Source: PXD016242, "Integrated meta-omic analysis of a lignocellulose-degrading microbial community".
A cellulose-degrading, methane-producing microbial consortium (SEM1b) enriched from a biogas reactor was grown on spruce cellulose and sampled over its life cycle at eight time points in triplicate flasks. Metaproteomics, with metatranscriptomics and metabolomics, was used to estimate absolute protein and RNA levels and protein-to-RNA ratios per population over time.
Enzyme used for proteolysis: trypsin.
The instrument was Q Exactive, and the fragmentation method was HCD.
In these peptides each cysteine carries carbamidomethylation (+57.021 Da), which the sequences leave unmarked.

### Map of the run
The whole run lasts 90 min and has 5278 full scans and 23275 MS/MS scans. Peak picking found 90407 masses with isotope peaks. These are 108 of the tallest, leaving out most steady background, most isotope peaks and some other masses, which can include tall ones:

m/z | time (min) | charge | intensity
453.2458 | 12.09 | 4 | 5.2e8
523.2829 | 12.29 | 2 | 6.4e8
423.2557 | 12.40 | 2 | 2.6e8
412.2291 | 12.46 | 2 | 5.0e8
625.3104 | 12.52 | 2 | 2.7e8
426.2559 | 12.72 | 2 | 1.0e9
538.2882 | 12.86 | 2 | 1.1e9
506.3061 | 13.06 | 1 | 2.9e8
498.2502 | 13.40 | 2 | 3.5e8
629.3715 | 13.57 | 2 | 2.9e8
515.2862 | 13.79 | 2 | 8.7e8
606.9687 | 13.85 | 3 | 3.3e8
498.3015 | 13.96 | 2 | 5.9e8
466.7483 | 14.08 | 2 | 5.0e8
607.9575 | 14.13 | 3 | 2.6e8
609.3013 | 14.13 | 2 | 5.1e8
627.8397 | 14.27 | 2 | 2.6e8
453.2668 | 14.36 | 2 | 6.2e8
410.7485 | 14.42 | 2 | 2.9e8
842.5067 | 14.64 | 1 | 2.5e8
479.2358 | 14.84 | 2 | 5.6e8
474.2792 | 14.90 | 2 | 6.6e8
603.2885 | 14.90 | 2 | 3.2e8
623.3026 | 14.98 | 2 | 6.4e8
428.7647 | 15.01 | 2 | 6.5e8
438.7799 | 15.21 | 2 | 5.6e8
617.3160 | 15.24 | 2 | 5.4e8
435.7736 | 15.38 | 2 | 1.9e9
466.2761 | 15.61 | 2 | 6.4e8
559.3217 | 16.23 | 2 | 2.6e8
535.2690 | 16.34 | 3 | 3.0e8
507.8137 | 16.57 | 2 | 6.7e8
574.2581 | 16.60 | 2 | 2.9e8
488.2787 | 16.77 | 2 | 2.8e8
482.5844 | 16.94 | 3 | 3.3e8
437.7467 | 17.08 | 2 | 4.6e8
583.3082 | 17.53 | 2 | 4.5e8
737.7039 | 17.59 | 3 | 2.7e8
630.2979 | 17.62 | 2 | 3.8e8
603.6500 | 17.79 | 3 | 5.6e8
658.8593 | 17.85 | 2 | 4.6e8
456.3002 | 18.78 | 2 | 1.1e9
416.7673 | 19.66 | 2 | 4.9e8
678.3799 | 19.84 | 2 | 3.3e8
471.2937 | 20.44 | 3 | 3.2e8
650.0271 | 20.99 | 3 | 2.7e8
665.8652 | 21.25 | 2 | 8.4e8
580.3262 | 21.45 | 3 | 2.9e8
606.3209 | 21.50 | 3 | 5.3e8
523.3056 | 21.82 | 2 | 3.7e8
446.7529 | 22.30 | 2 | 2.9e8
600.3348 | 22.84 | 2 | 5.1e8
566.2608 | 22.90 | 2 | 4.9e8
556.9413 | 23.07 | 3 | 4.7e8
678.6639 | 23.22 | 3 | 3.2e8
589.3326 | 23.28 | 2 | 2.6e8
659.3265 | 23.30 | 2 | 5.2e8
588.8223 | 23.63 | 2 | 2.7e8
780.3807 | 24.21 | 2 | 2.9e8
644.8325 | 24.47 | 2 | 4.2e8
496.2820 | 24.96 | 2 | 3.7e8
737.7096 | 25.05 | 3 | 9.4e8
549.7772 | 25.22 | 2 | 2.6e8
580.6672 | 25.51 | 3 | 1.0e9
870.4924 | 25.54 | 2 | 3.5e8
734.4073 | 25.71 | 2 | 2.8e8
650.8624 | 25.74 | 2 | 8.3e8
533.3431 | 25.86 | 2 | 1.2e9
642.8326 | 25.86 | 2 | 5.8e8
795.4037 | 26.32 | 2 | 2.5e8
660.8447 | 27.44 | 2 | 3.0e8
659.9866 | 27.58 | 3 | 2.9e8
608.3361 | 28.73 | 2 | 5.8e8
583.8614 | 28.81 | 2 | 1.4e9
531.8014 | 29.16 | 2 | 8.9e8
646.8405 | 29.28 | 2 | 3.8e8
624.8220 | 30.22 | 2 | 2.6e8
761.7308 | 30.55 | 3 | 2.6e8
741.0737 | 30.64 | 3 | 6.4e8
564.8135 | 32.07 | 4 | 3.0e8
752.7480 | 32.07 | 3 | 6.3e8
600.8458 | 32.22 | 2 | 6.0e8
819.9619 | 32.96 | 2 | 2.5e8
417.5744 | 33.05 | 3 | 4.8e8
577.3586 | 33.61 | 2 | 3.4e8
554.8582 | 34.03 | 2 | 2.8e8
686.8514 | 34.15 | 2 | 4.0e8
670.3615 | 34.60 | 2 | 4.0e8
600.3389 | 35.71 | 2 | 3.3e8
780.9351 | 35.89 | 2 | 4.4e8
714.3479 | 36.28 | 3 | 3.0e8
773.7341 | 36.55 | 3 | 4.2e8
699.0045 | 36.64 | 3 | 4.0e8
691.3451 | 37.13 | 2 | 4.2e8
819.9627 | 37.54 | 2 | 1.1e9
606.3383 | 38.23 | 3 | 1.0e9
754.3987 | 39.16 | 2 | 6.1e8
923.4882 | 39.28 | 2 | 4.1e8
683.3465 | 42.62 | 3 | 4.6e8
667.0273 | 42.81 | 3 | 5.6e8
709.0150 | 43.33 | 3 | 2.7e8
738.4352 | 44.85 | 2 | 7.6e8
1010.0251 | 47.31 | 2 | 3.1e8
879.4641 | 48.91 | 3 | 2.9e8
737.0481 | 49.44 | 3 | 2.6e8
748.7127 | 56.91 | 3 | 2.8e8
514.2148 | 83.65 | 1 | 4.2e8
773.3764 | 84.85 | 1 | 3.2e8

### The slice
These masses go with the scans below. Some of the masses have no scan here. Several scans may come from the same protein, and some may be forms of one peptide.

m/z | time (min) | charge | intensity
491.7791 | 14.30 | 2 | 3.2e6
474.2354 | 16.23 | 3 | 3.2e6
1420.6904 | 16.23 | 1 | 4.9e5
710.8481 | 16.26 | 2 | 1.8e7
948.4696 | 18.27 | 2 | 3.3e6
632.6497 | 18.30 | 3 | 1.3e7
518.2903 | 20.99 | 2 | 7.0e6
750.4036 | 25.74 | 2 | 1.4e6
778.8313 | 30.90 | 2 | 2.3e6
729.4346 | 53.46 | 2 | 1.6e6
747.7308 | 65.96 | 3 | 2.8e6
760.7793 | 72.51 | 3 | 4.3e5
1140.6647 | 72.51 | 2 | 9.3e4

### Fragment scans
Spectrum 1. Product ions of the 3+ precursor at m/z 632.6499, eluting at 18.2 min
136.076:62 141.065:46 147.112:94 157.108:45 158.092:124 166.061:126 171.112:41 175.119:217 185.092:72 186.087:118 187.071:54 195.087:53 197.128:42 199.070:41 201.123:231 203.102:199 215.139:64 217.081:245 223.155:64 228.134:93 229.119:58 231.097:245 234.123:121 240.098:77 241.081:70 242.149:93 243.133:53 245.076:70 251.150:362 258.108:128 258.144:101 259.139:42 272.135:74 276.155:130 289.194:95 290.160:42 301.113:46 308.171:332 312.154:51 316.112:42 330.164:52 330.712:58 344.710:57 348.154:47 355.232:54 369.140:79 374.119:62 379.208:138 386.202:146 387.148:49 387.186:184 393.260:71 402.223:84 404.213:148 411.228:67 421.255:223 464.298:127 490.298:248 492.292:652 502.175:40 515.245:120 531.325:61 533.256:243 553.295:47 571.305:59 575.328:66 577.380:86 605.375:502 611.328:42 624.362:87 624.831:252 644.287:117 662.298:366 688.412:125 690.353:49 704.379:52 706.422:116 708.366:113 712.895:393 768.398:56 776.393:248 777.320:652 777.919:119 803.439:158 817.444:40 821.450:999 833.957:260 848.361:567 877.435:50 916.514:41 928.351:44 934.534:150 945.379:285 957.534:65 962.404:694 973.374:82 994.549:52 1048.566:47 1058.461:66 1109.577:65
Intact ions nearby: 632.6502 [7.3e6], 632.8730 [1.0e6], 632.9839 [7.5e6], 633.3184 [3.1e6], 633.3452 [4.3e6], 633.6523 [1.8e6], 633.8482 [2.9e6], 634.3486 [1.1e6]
Interpreted peaks: y1 +K 147.112; y2 +E 276.155; y3 +Q 404.213; y4 +E 533.256; y5 +E 662.298; y6 +D 777.320; y7 +A 848.361; y8 +N 962.404; b2 +IH 251.150; b3 +G 308.171; b4 +L 421.255; b5 +A 492.292; b6 +L 605.375; b7 +T 706.422; b8 +D 821.450; b8^2+ 411.228; b9 +I 934.534; y2-H2O 258.144; y3-H2O 386.202; y3-NH3 387.186; y4-H2O 515.245; y5-H2O 644.287; y8-NH3 945.379; y9-NH3 1058.461; b3-H2O 290.160; b7-H2O 688.412; b7-H2O^2+ 344.710; b8-H2O 803.439; b8-H2O^2+ 402.223; b9-H2O 916.514; a2 223.155; a4 393.260; a5 464.298; a6 577.380; int. NA-CO 158.092; int. GL 171.112; int. NA 186.087; int. AD 187.071; int. HG 195.087; int. LT-H2O 197.128; int. TD-H2O 199.070; int. DI-CO 201.123; int. LT 215.139; int. TD 217.081; int. IN 228.134; int. DI 229.119; int. EQ-H2O 240.098; int. GLA 242.149; int. DE 245.076; int. EQ 258.108; int. NAD 301.113; int. LTD-H2O 312.154; int. ADE 316.112; int. LTD 330.164; int. GLAL 355.232; int. EEQ-H2O 369.140; int. DEE 374.119; int. HGLA 379.208; int. EEQ 387.148; int. DEEQ 502.175
Assignment: IHGLALTDINADEEQEK (99%)
Source protein: Type IV pilus assembly protein PilM (Cthe_2686, A3DIV6, Acetivibrio thermocellus)
Another precursor seems to contribute: RDLIYDTLTR (2+, m/z 633.35): y1 175.119; b2 272.135; y4 490.298; b6 776.393; b7 877.435; y8 994.549; y9 1109.577

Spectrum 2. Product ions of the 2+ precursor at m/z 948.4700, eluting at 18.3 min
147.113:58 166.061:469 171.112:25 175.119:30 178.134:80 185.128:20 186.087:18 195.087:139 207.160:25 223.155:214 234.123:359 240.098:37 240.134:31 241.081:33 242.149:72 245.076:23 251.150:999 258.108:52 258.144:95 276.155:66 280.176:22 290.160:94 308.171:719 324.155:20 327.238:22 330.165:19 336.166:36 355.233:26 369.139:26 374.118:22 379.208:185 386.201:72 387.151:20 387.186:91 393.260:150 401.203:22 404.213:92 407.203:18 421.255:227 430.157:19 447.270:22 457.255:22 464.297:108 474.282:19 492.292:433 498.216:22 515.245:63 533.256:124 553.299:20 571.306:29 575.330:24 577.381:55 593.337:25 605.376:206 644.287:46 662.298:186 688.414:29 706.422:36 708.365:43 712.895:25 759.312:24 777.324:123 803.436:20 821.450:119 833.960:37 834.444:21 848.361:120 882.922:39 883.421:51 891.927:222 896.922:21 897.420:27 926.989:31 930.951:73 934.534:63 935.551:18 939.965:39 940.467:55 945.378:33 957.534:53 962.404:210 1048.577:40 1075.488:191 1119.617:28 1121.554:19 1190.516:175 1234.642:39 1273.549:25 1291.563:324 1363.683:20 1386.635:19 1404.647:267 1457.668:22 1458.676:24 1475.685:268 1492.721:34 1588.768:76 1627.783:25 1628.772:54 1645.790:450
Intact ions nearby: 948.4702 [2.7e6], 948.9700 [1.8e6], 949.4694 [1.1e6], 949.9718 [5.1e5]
Same neutral mass as scan 1, in a different charge state and at about the same time. Shared peaks include that scan's y1, y2, y3, y4, y5, y6, y7 and y8.
Interpreted peaks: y1 +K 147.113; y2 +E 276.155; y3 +Q 404.213; y4 +E 533.256; y5 +E 662.298; y6 +D 777.324; y7 +A 848.361; y8 +N 962.404; y9 +I 1075.488; y10 +D 1190.516; y11 +T 1291.563; y12 +L 1404.647; y13 +A 1475.685; y14 +L 1588.768; y15 +G 1645.790; y16^2+ +H 891.927; b2 +IH 251.150; b3 +G 308.171; b4 +L 421.255; b5 +A 492.292; b6 +L 605.376; b7 +T 706.422; b8 +D 821.450; b9 +I 934.534; b10 +N 1048.577; b11 +A 1119.617; b12 +D 1234.642; b13 +E 1363.683; b14 +E 1492.721; y2-H2O 258.144; y3-H2O 386.201; y3-NH3 387.186; y4-H2O 515.245; y5-H2O 644.287; y6-H2O 759.312; y8-NH3 945.378; y11-H2O 1273.549; y12-H2O 1386.635; y13-H2O 1457.668; y15-H2O 1627.783; y15-NH3 1628.772; y16-H2O^2+ 882.922; y16-NH3^2+ 883.421; b3-H2O 290.160; b5-H2O 474.282; b7-H2O 688.414; b8-H2O 803.436; a2 223.155; a3 280.176; a4 393.260; a5 464.297; a6 577.381; int. GL 171.112; int. LA 185.128; int. NA 186.087; int. HG 195.087; int. EQ-H2O 240.098; int. GLA 242.149; int. DE 245.076; int. EQ 258.108; int. LTD 330.165; int. GLAL 355.233; int. EEQ-H2O 369.139; int. DEE 374.118; int. HGLA 379.208; int. EEQ 387.151; int. ALTD 401.203; int. NADE 430.157; y13-H2O isotope 1458.676
Assignment: IHGLALTDINADEEQEK (99%)
Source protein: Type IV pilus assembly protein PilM (Cthe_2686, A3DIV6, Acetivibrio thermocellus)

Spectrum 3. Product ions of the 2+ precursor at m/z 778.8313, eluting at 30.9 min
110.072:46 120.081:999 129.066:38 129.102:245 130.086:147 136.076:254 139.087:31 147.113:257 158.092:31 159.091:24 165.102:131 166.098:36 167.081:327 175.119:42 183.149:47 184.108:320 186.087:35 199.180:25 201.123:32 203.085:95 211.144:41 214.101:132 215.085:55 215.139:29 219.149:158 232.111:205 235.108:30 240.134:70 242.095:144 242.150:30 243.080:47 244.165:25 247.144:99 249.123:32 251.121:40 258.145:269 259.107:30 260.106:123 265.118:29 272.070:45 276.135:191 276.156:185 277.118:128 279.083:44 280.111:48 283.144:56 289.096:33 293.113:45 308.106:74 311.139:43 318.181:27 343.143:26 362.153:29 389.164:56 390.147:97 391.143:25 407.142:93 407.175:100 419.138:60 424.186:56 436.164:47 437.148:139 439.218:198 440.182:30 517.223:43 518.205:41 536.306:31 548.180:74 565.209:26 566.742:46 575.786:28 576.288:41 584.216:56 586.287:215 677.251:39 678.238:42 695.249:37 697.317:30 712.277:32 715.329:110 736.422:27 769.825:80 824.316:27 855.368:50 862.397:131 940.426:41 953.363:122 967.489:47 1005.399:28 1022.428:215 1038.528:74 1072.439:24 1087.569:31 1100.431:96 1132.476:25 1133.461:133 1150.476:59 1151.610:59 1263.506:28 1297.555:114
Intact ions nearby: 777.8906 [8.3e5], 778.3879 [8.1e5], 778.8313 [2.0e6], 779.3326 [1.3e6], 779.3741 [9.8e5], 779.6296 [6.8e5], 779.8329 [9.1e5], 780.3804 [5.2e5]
Interpreted peaks: y1 +K 147.113; y2 +E 276.156; y3 +Y 439.218; y4 +F 586.287; y5 +E 715.329; y6 +F 862.397; y7 +C 1022.428; y8 +Q 1150.476; y9 +F 1297.555; b2 +QM 260.106; b3 +F 407.175; y1-H2O 129.102; y1-NH3 130.086; y2-H2O 258.145; y5-H2O 697.317; y7-NH3 1005.399; y8-H2O 1132.476; y8-NH3 1133.461; y8-H2O^2+ 566.742; b2-H2O 242.095; b2-NH3 243.080; b3-H2O 389.164; b3-NH3 390.147; b4-H2O 517.223; b4-NH3 518.205; b5-H2O 677.251; b5-NH3 678.238; b6-H2O 824.316; b7-H2O 953.363; b8-H2O 1100.431; b9-H2O 1263.506; a2 232.111; prec-H2O^2+ 769.825; int. FE-CO 249.123; int. FE-H2O 259.107; int. YE-CO 265.118; int. FQ 276.135; int. FE 277.118; int. CF-CO 280.111; int. FY-CO 283.144; int. QC 289.096; int. YE 293.113; int. CF 308.106; int. FY 311.139; int. CFE-H2O 419.138; int. FEF 424.186; int. FQC 436.164; int. CFE 437.148; int. EFY 440.182; int. QCFE 565.209; int. CFEF 584.216; Imm-F 120.081; Imm-Y 136.076
Assignment: QMFQCFEFYEK (99%)
Source protein: Type IV pilus assembly protein PilM (Cthe_2686, A3DIV6, Acetivibrio thermocellus)

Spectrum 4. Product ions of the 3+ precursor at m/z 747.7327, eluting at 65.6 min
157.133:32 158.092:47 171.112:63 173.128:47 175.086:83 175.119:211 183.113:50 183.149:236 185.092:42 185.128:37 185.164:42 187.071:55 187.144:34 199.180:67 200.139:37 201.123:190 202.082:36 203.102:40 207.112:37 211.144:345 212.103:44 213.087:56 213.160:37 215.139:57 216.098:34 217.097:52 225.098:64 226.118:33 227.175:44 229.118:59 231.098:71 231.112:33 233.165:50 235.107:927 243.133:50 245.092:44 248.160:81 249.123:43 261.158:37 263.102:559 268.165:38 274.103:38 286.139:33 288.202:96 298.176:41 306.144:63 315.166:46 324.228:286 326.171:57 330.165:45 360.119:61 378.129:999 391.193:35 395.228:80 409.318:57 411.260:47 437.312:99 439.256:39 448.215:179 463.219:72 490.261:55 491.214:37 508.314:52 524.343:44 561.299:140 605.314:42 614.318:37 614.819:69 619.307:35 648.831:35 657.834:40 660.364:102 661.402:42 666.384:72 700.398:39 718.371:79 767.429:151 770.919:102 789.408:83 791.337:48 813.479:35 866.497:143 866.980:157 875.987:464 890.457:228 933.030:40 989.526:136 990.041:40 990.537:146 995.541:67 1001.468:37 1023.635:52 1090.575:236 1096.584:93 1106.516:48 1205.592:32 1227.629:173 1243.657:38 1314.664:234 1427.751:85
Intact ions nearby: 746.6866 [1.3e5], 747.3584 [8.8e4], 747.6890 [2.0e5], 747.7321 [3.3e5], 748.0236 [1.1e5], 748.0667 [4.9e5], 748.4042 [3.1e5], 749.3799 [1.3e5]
Interpreted peaks: y1 +R 175.119; y3 +SE 391.193; y4 +G 448.215; y5 +L 561.299; y6 +V 660.364; y7 +E 789.408; y8 +T 890.457; y9 +V 989.526; y10 +T 1090.575; y11 +H 1227.629; y11^2+ 614.318; y12 +S 1314.664; y12^2+ 657.834; y13 +L 1427.751; y14^2+ +L 770.919; y16^2+ +PL 875.987; y18^2+ +DI 990.041; b2 +DF 263.102; b3 +D 378.129; b4 +I 491.214; y1-NH3 158.092; y4-NH3^2+ 216.098; y11-H2O^2+ 605.314; y12-H2O^2+ 648.831; y16-H2O^2+ 866.980; b2-H2O 245.092; b3-H2O 360.119; a2 235.107; a4 463.219; int. LG 171.112; int. LS-CO 173.128; int. LS-H2O 183.113; int. IP-CO 183.149; int. VL-CO 185.164; int. LL-CO 199.180; int. LS 201.123; int. TE-CO 203.102; int. IP 211.144; int. TE-H2O 213.087; int. VL 213.160; int. SH 225.098; int. LL 227.175; int. DI 229.118; int. TE 231.098; int. GSE 274.103; int. IPL 324.228; int. DIP 326.171; int. VTE 330.165; int. IPLL 437.312; int. DIPL 439.256; int. PLLLS 524.343; int. PLLLSH 661.402; y9 isotope 990.537
Assignment: DFDIPLLLSHTVTEVLGSER (99%)
Source protein: Sarcosine oxidase alpha subunit (COPRO5265_0271, B5Y792, Coprothermobacter proteolyticus)

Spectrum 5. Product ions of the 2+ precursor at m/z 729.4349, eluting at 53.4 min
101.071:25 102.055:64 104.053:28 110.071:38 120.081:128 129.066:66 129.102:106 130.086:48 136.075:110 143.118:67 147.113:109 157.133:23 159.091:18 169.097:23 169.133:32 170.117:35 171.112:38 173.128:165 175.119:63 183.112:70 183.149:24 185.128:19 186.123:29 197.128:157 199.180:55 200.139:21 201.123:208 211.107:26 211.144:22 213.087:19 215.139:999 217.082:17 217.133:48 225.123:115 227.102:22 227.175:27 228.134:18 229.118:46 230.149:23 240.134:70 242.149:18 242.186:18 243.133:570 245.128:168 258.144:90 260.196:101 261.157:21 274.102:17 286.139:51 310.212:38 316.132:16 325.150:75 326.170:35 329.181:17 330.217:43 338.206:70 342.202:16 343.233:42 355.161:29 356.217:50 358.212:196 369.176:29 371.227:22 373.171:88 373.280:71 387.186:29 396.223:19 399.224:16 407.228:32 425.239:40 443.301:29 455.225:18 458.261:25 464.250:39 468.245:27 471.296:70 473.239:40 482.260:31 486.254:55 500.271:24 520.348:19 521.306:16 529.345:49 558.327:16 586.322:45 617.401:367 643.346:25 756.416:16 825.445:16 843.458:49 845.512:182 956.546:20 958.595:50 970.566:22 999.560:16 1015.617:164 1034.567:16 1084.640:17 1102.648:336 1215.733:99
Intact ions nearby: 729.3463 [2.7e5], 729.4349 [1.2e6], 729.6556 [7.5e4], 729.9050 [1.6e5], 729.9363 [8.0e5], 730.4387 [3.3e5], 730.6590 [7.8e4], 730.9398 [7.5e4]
Interpreted peaks: y1 +K 147.113; y2 +L 260.196; y3 +I 373.280; y4 +F 520.348; y5 +P 617.401; y7 +DL 845.512; y9 +AV 1015.617; y10 +S 1102.648; y11 +I 1215.733; b2 +EI 243.133; b3 +I 356.217; y1-H2O 129.102; y1-NH3 130.086; y2-H2O 242.186; y10-H2O 1084.640; b2-H2O 225.123; b3-H2O 338.206; b4-H2O 425.239; a1 102.055; a2 215.139; int. AV-CO 143.118; int. AV 171.112; int. IS-CO 173.128; int. IS-H2O 183.112; int. LP-CO 183.149; int. II-CO 199.180; int. IS 201.123; int. LP 211.144; int. PF-CO 217.133; int. II 227.175; int. DL 229.118; int. SAV-H2O 240.134; int. PF 245.128; int. SAV 258.144; int. FI 261.157; int. AVD 286.139; int. DLP 326.170; int. LPF 358.212; int. ISAV 371.227; int. SAVD 373.171; int. AVDL 399.224; int. LPFI 471.296; int. DLPF 473.239; Imm-F 120.081
Assignment: EIISAVDLPFILK (99%)
Source protein: L-lactate oxidase (TEPIRE1_1937, F4LXJ9, Tepidanaerobacter acetatoxydans)

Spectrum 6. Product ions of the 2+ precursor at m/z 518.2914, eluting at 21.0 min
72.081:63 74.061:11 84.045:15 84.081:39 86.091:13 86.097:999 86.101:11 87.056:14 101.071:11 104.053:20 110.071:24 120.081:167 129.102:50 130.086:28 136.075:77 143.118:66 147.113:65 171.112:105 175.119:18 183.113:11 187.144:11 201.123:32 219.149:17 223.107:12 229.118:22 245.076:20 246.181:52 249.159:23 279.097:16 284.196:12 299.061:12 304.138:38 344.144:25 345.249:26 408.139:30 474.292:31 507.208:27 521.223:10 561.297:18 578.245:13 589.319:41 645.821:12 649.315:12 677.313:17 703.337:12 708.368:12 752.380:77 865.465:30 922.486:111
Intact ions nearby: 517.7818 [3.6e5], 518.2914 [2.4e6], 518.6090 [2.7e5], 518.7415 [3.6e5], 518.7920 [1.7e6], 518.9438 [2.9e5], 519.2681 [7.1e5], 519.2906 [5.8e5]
Interpreted peaks: y1 +K 147.113; y2 +V 246.181; y3 +V 345.249; y4 +E 474.292; y5 +D 589.319; y6 +Y 752.380; y7 +L 865.465; y8 +G 922.486; b2 +IG 171.112; b3 +L 284.196; y1-H2O 129.102; y1-NH3 130.086; a2 143.118; int. EV-CO 201.123; int. EV 229.118; int. DE 245.076; int. YD 279.097; int. DEV 344.144; int. YDE 408.139; int. YDEV 507.208; int. LYDE 521.223; Imm-V 72.081; Imm-E-H2O 84.045; Imm-K-NH3 84.081; Imm-L/I 86.097; Imm-Y 136.075
Assignment: IGLYDEVVK (99%)
Source protein: NADH-dependent butanol dehydrogenase A (bdhA, L7VLV9, Thermoclostridium stercorarium)

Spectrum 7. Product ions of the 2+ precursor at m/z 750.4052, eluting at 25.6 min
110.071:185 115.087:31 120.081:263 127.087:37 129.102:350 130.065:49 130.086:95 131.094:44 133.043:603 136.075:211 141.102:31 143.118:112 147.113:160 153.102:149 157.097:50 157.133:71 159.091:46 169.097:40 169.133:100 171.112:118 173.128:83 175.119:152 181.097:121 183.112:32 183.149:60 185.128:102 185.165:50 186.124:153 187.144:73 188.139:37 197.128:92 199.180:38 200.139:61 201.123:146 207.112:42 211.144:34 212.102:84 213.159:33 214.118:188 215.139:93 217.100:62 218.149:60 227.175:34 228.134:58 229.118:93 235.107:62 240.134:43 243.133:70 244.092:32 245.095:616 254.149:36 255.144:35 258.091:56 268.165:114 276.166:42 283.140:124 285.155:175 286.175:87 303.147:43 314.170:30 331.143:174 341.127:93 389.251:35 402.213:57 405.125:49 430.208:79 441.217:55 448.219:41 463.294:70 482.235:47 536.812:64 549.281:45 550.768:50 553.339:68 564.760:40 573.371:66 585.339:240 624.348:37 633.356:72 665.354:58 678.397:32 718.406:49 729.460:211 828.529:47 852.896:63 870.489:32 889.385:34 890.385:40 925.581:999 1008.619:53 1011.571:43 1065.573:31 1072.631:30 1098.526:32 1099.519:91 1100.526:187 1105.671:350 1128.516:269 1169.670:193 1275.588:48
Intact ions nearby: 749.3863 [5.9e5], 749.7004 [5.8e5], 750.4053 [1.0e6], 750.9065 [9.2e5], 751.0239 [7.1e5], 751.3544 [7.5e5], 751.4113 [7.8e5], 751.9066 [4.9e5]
Interpreted peaks: y1 +R 175.119; y2 +T 276.166; y3 +L 389.251; y5 +AL 573.371; y7 +GV 729.460; y8 +V 828.529; y9 +P 925.581; y9^2+ 463.294; y10^2+ +M(+15.99) 536.812; y11 +P 1169.670; y11^2+ 585.339; y12^2+ +C 665.354; b2 +VA 171.112; b3 +C 331.143; y10-CH4SO 1008.619; y11-CH4SO 1105.671; y11-CH4SO^2+ 553.339; y12-CH4SO^2+ 633.356; b2-H2O 153.102; a2 143.118; a3 303.147; prec-CH4SO^2+ 718.406; int. GVA 228.134; int. PVG 254.149; int. CPM(+15.99) 405.125; int. PM(+15.99)PV 441.217; Imm-C(cam) 133.043
Assignment: VACPM(+15.99)PVGVALLTR (99%)
Source protein: Sarcosine oxidase alpha subunit (COPRO5265_0271, B5Y792, Coprothermobacter proteolyticus)

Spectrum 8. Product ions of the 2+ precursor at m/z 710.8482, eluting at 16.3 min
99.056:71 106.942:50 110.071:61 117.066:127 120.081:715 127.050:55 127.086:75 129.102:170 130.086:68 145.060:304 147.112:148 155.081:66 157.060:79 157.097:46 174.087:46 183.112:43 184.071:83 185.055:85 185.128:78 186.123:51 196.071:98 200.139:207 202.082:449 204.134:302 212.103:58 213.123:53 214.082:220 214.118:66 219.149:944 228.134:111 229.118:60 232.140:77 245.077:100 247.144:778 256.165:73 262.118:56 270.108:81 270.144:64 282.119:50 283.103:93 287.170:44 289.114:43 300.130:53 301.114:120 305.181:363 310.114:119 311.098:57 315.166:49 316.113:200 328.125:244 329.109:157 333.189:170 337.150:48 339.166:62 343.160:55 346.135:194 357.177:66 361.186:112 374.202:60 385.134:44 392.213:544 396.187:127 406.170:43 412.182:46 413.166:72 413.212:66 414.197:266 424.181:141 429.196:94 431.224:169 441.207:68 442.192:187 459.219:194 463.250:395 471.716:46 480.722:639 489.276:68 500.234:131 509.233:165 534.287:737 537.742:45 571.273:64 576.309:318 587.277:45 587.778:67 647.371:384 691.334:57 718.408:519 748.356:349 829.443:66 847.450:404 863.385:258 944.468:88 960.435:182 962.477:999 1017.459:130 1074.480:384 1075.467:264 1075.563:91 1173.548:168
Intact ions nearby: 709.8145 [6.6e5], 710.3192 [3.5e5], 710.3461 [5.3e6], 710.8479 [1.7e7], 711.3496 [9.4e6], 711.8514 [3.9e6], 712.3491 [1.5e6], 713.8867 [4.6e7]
Interpreted peaks: y1 +K 147.112; y2 +G 204.134; y3 +T 305.181; y4 +S 392.213; y5 +A 463.250; y6 +A 534.287; y7 +I 647.371; y8 +A 718.408; y9 +E 847.450; y10 +D 962.477; y11 +I 1075.563; b2 +GS 145.060; b4 +SN 346.135; b5 +I 459.219; y1-H2O 129.102; y1-NH3 130.086; y2-H2O 186.123; y3-H2O 287.170; y4-H2O 374.202; y9-H2O 829.443; y10-H2O 944.468; b2-H2O 127.050; b3-H2O 214.082; b4-H2O 328.125; b4-NH3 329.109; b5-H2O 441.207; b5-NH3 442.192; a2 117.066; a5 431.224; int. AIA 256.165; int. SSN 289.114; int. SNI 315.166; int. DEA 316.113; int. NID 343.160; int. IDEA 429.196
Assignment: GSSNIDEAIAASTGK (99%)
Source protein: Type IV pilus assembly protein PilM (Cthe_2686, A3DIV6, Acetivibrio thermocellus)

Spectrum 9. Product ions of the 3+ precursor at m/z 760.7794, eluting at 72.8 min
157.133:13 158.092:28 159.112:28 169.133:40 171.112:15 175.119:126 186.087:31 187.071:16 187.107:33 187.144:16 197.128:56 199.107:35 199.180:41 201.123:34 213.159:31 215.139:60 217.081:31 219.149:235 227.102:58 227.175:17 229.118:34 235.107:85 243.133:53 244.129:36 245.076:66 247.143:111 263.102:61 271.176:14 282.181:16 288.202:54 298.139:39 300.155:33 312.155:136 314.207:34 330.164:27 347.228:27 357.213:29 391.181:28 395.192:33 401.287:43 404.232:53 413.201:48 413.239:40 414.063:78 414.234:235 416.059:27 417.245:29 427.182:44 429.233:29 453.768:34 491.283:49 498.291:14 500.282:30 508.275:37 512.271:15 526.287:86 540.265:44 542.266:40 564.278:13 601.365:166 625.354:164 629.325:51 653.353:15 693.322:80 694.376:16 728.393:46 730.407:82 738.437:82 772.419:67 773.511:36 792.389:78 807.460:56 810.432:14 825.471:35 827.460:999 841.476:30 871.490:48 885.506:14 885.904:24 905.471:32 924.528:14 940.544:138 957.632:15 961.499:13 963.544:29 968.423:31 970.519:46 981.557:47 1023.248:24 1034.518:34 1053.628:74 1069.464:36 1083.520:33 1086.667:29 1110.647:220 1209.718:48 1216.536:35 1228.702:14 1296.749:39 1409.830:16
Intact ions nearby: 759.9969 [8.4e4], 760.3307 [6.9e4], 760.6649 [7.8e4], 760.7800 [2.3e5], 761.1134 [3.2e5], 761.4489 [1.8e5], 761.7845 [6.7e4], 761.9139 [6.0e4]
Interpreted peaks: y1 +R 175.119; y2 +L 288.202; y3 +L 401.287; y5 +AE 601.365; y6 +E 730.407; y7 +P 827.460; y7^2+ 414.234; y8 +L 940.544; y9 +L 1053.628; y10 +G 1110.647; y11 +V 1209.718; y12 +S 1296.749; y13 +L 1409.830; b2 +VF 247.143; b7 772.419; b8 +V 871.490; y1-NH3 158.092; y2-NH3 271.176; y7-NH3 810.432; a2 219.149; int. SV-CO 159.112; int. PV-CO 169.133; int. GL 171.112; int. SV 187.107; int. TL-CO 187.144; int. PV 197.128; int. PE-CO 199.107; int. LL-CO 199.180; int. LS 201.123; int. LV 213.159; int. TL 215.139; int. DT 217.081; int. PE 227.102; int. LL 227.175; int. EL 243.133; int. SVG 244.129; int. PEA 298.139; int. PVD 312.155; int. TLV 314.207; int. DTL 330.164; int. LSVG 357.213; int. PVDT 413.201; int. PEAE 427.182; int. VDTL 429.233; int. PVDTL 526.287; int. PEAEL 540.265; int. PVDTLV 625.354; int. PEAELL 653.353
Assignment: VFPVDTLVLSVGLLPEAELLR (99%)
Source protein: Sarcosine oxidase alpha subunit (COPRO5265_0271, B5Y792, Coprothermobacter proteolyticus)
Another precursor seems to contribute: DFVELADYIFTDDFTVDEK (3+, m/z 761.35): b2 263.102; y3 391.181; y8 968.423; y9 1069.464; y10 1216.536

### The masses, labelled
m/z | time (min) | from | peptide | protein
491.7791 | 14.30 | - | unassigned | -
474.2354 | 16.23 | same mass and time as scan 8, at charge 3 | GSSNIDEAIAASTGK | Type IV pilus assembly protein PilM (A3DIV6)
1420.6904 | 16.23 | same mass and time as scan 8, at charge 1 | GSSNIDEAIAASTGK | Type IV pilus assembly protein PilM (A3DIV6)
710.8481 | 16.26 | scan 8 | GSSNIDEAIAASTGK | Type IV pilus assembly protein PilM (A3DIV6)
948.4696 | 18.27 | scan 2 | IHGLALTDINADEEQEK | Type IV pilus assembly protein PilM (A3DIV6)
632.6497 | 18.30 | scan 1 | IHGLALTDINADEEQEK | Type IV pilus assembly protein PilM (A3DIV6)
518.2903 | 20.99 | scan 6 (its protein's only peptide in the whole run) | IGLYDEVVK | bdhA (rests on one peptide)
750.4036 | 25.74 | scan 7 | VACPM(+15.99)PVGVALLTR | Sarcosine oxidase alpha subunit (B5Y792)
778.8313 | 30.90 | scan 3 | QMFQCFEFYEK | Type IV pilus assembly protein PilM (A3DIV6)
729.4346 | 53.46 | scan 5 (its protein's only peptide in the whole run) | EIISAVDLPFILK | L-lactate oxidase (F4LXJ9) (rests on one peptide)
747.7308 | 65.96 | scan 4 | DFDIPLLLSHTVTEVLGSER | Sarcosine oxidase alpha subunit (B5Y792)
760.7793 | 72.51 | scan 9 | VFPVDTLVLSVGLLPEAELLR | Sarcosine oxidase alpha subunit (B5Y792)
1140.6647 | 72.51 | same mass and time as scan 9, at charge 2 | VFPVDTLVLSVGLLPEAELLR | Sarcosine oxidase alpha subunit (B5Y792)

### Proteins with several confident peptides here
- Scans 1, 2, 3 and 8: 3 peptides of Type IV pilus assembly protein PilM (Cthe_2686, A3DIV6, Acetivibrio thermocellus). These scans cover residues 234-248, 259-275 and 290-300 of its 367 residues.
- Scans 4, 7 and 9: 3 peptides of Sarcosine oxidase alpha subunit (COPRO5265_0271, B5Y792, Coprothermobacter proteolyticus). These scans cover residues 197-216, 237-257 and 351-364 of its 409 residues.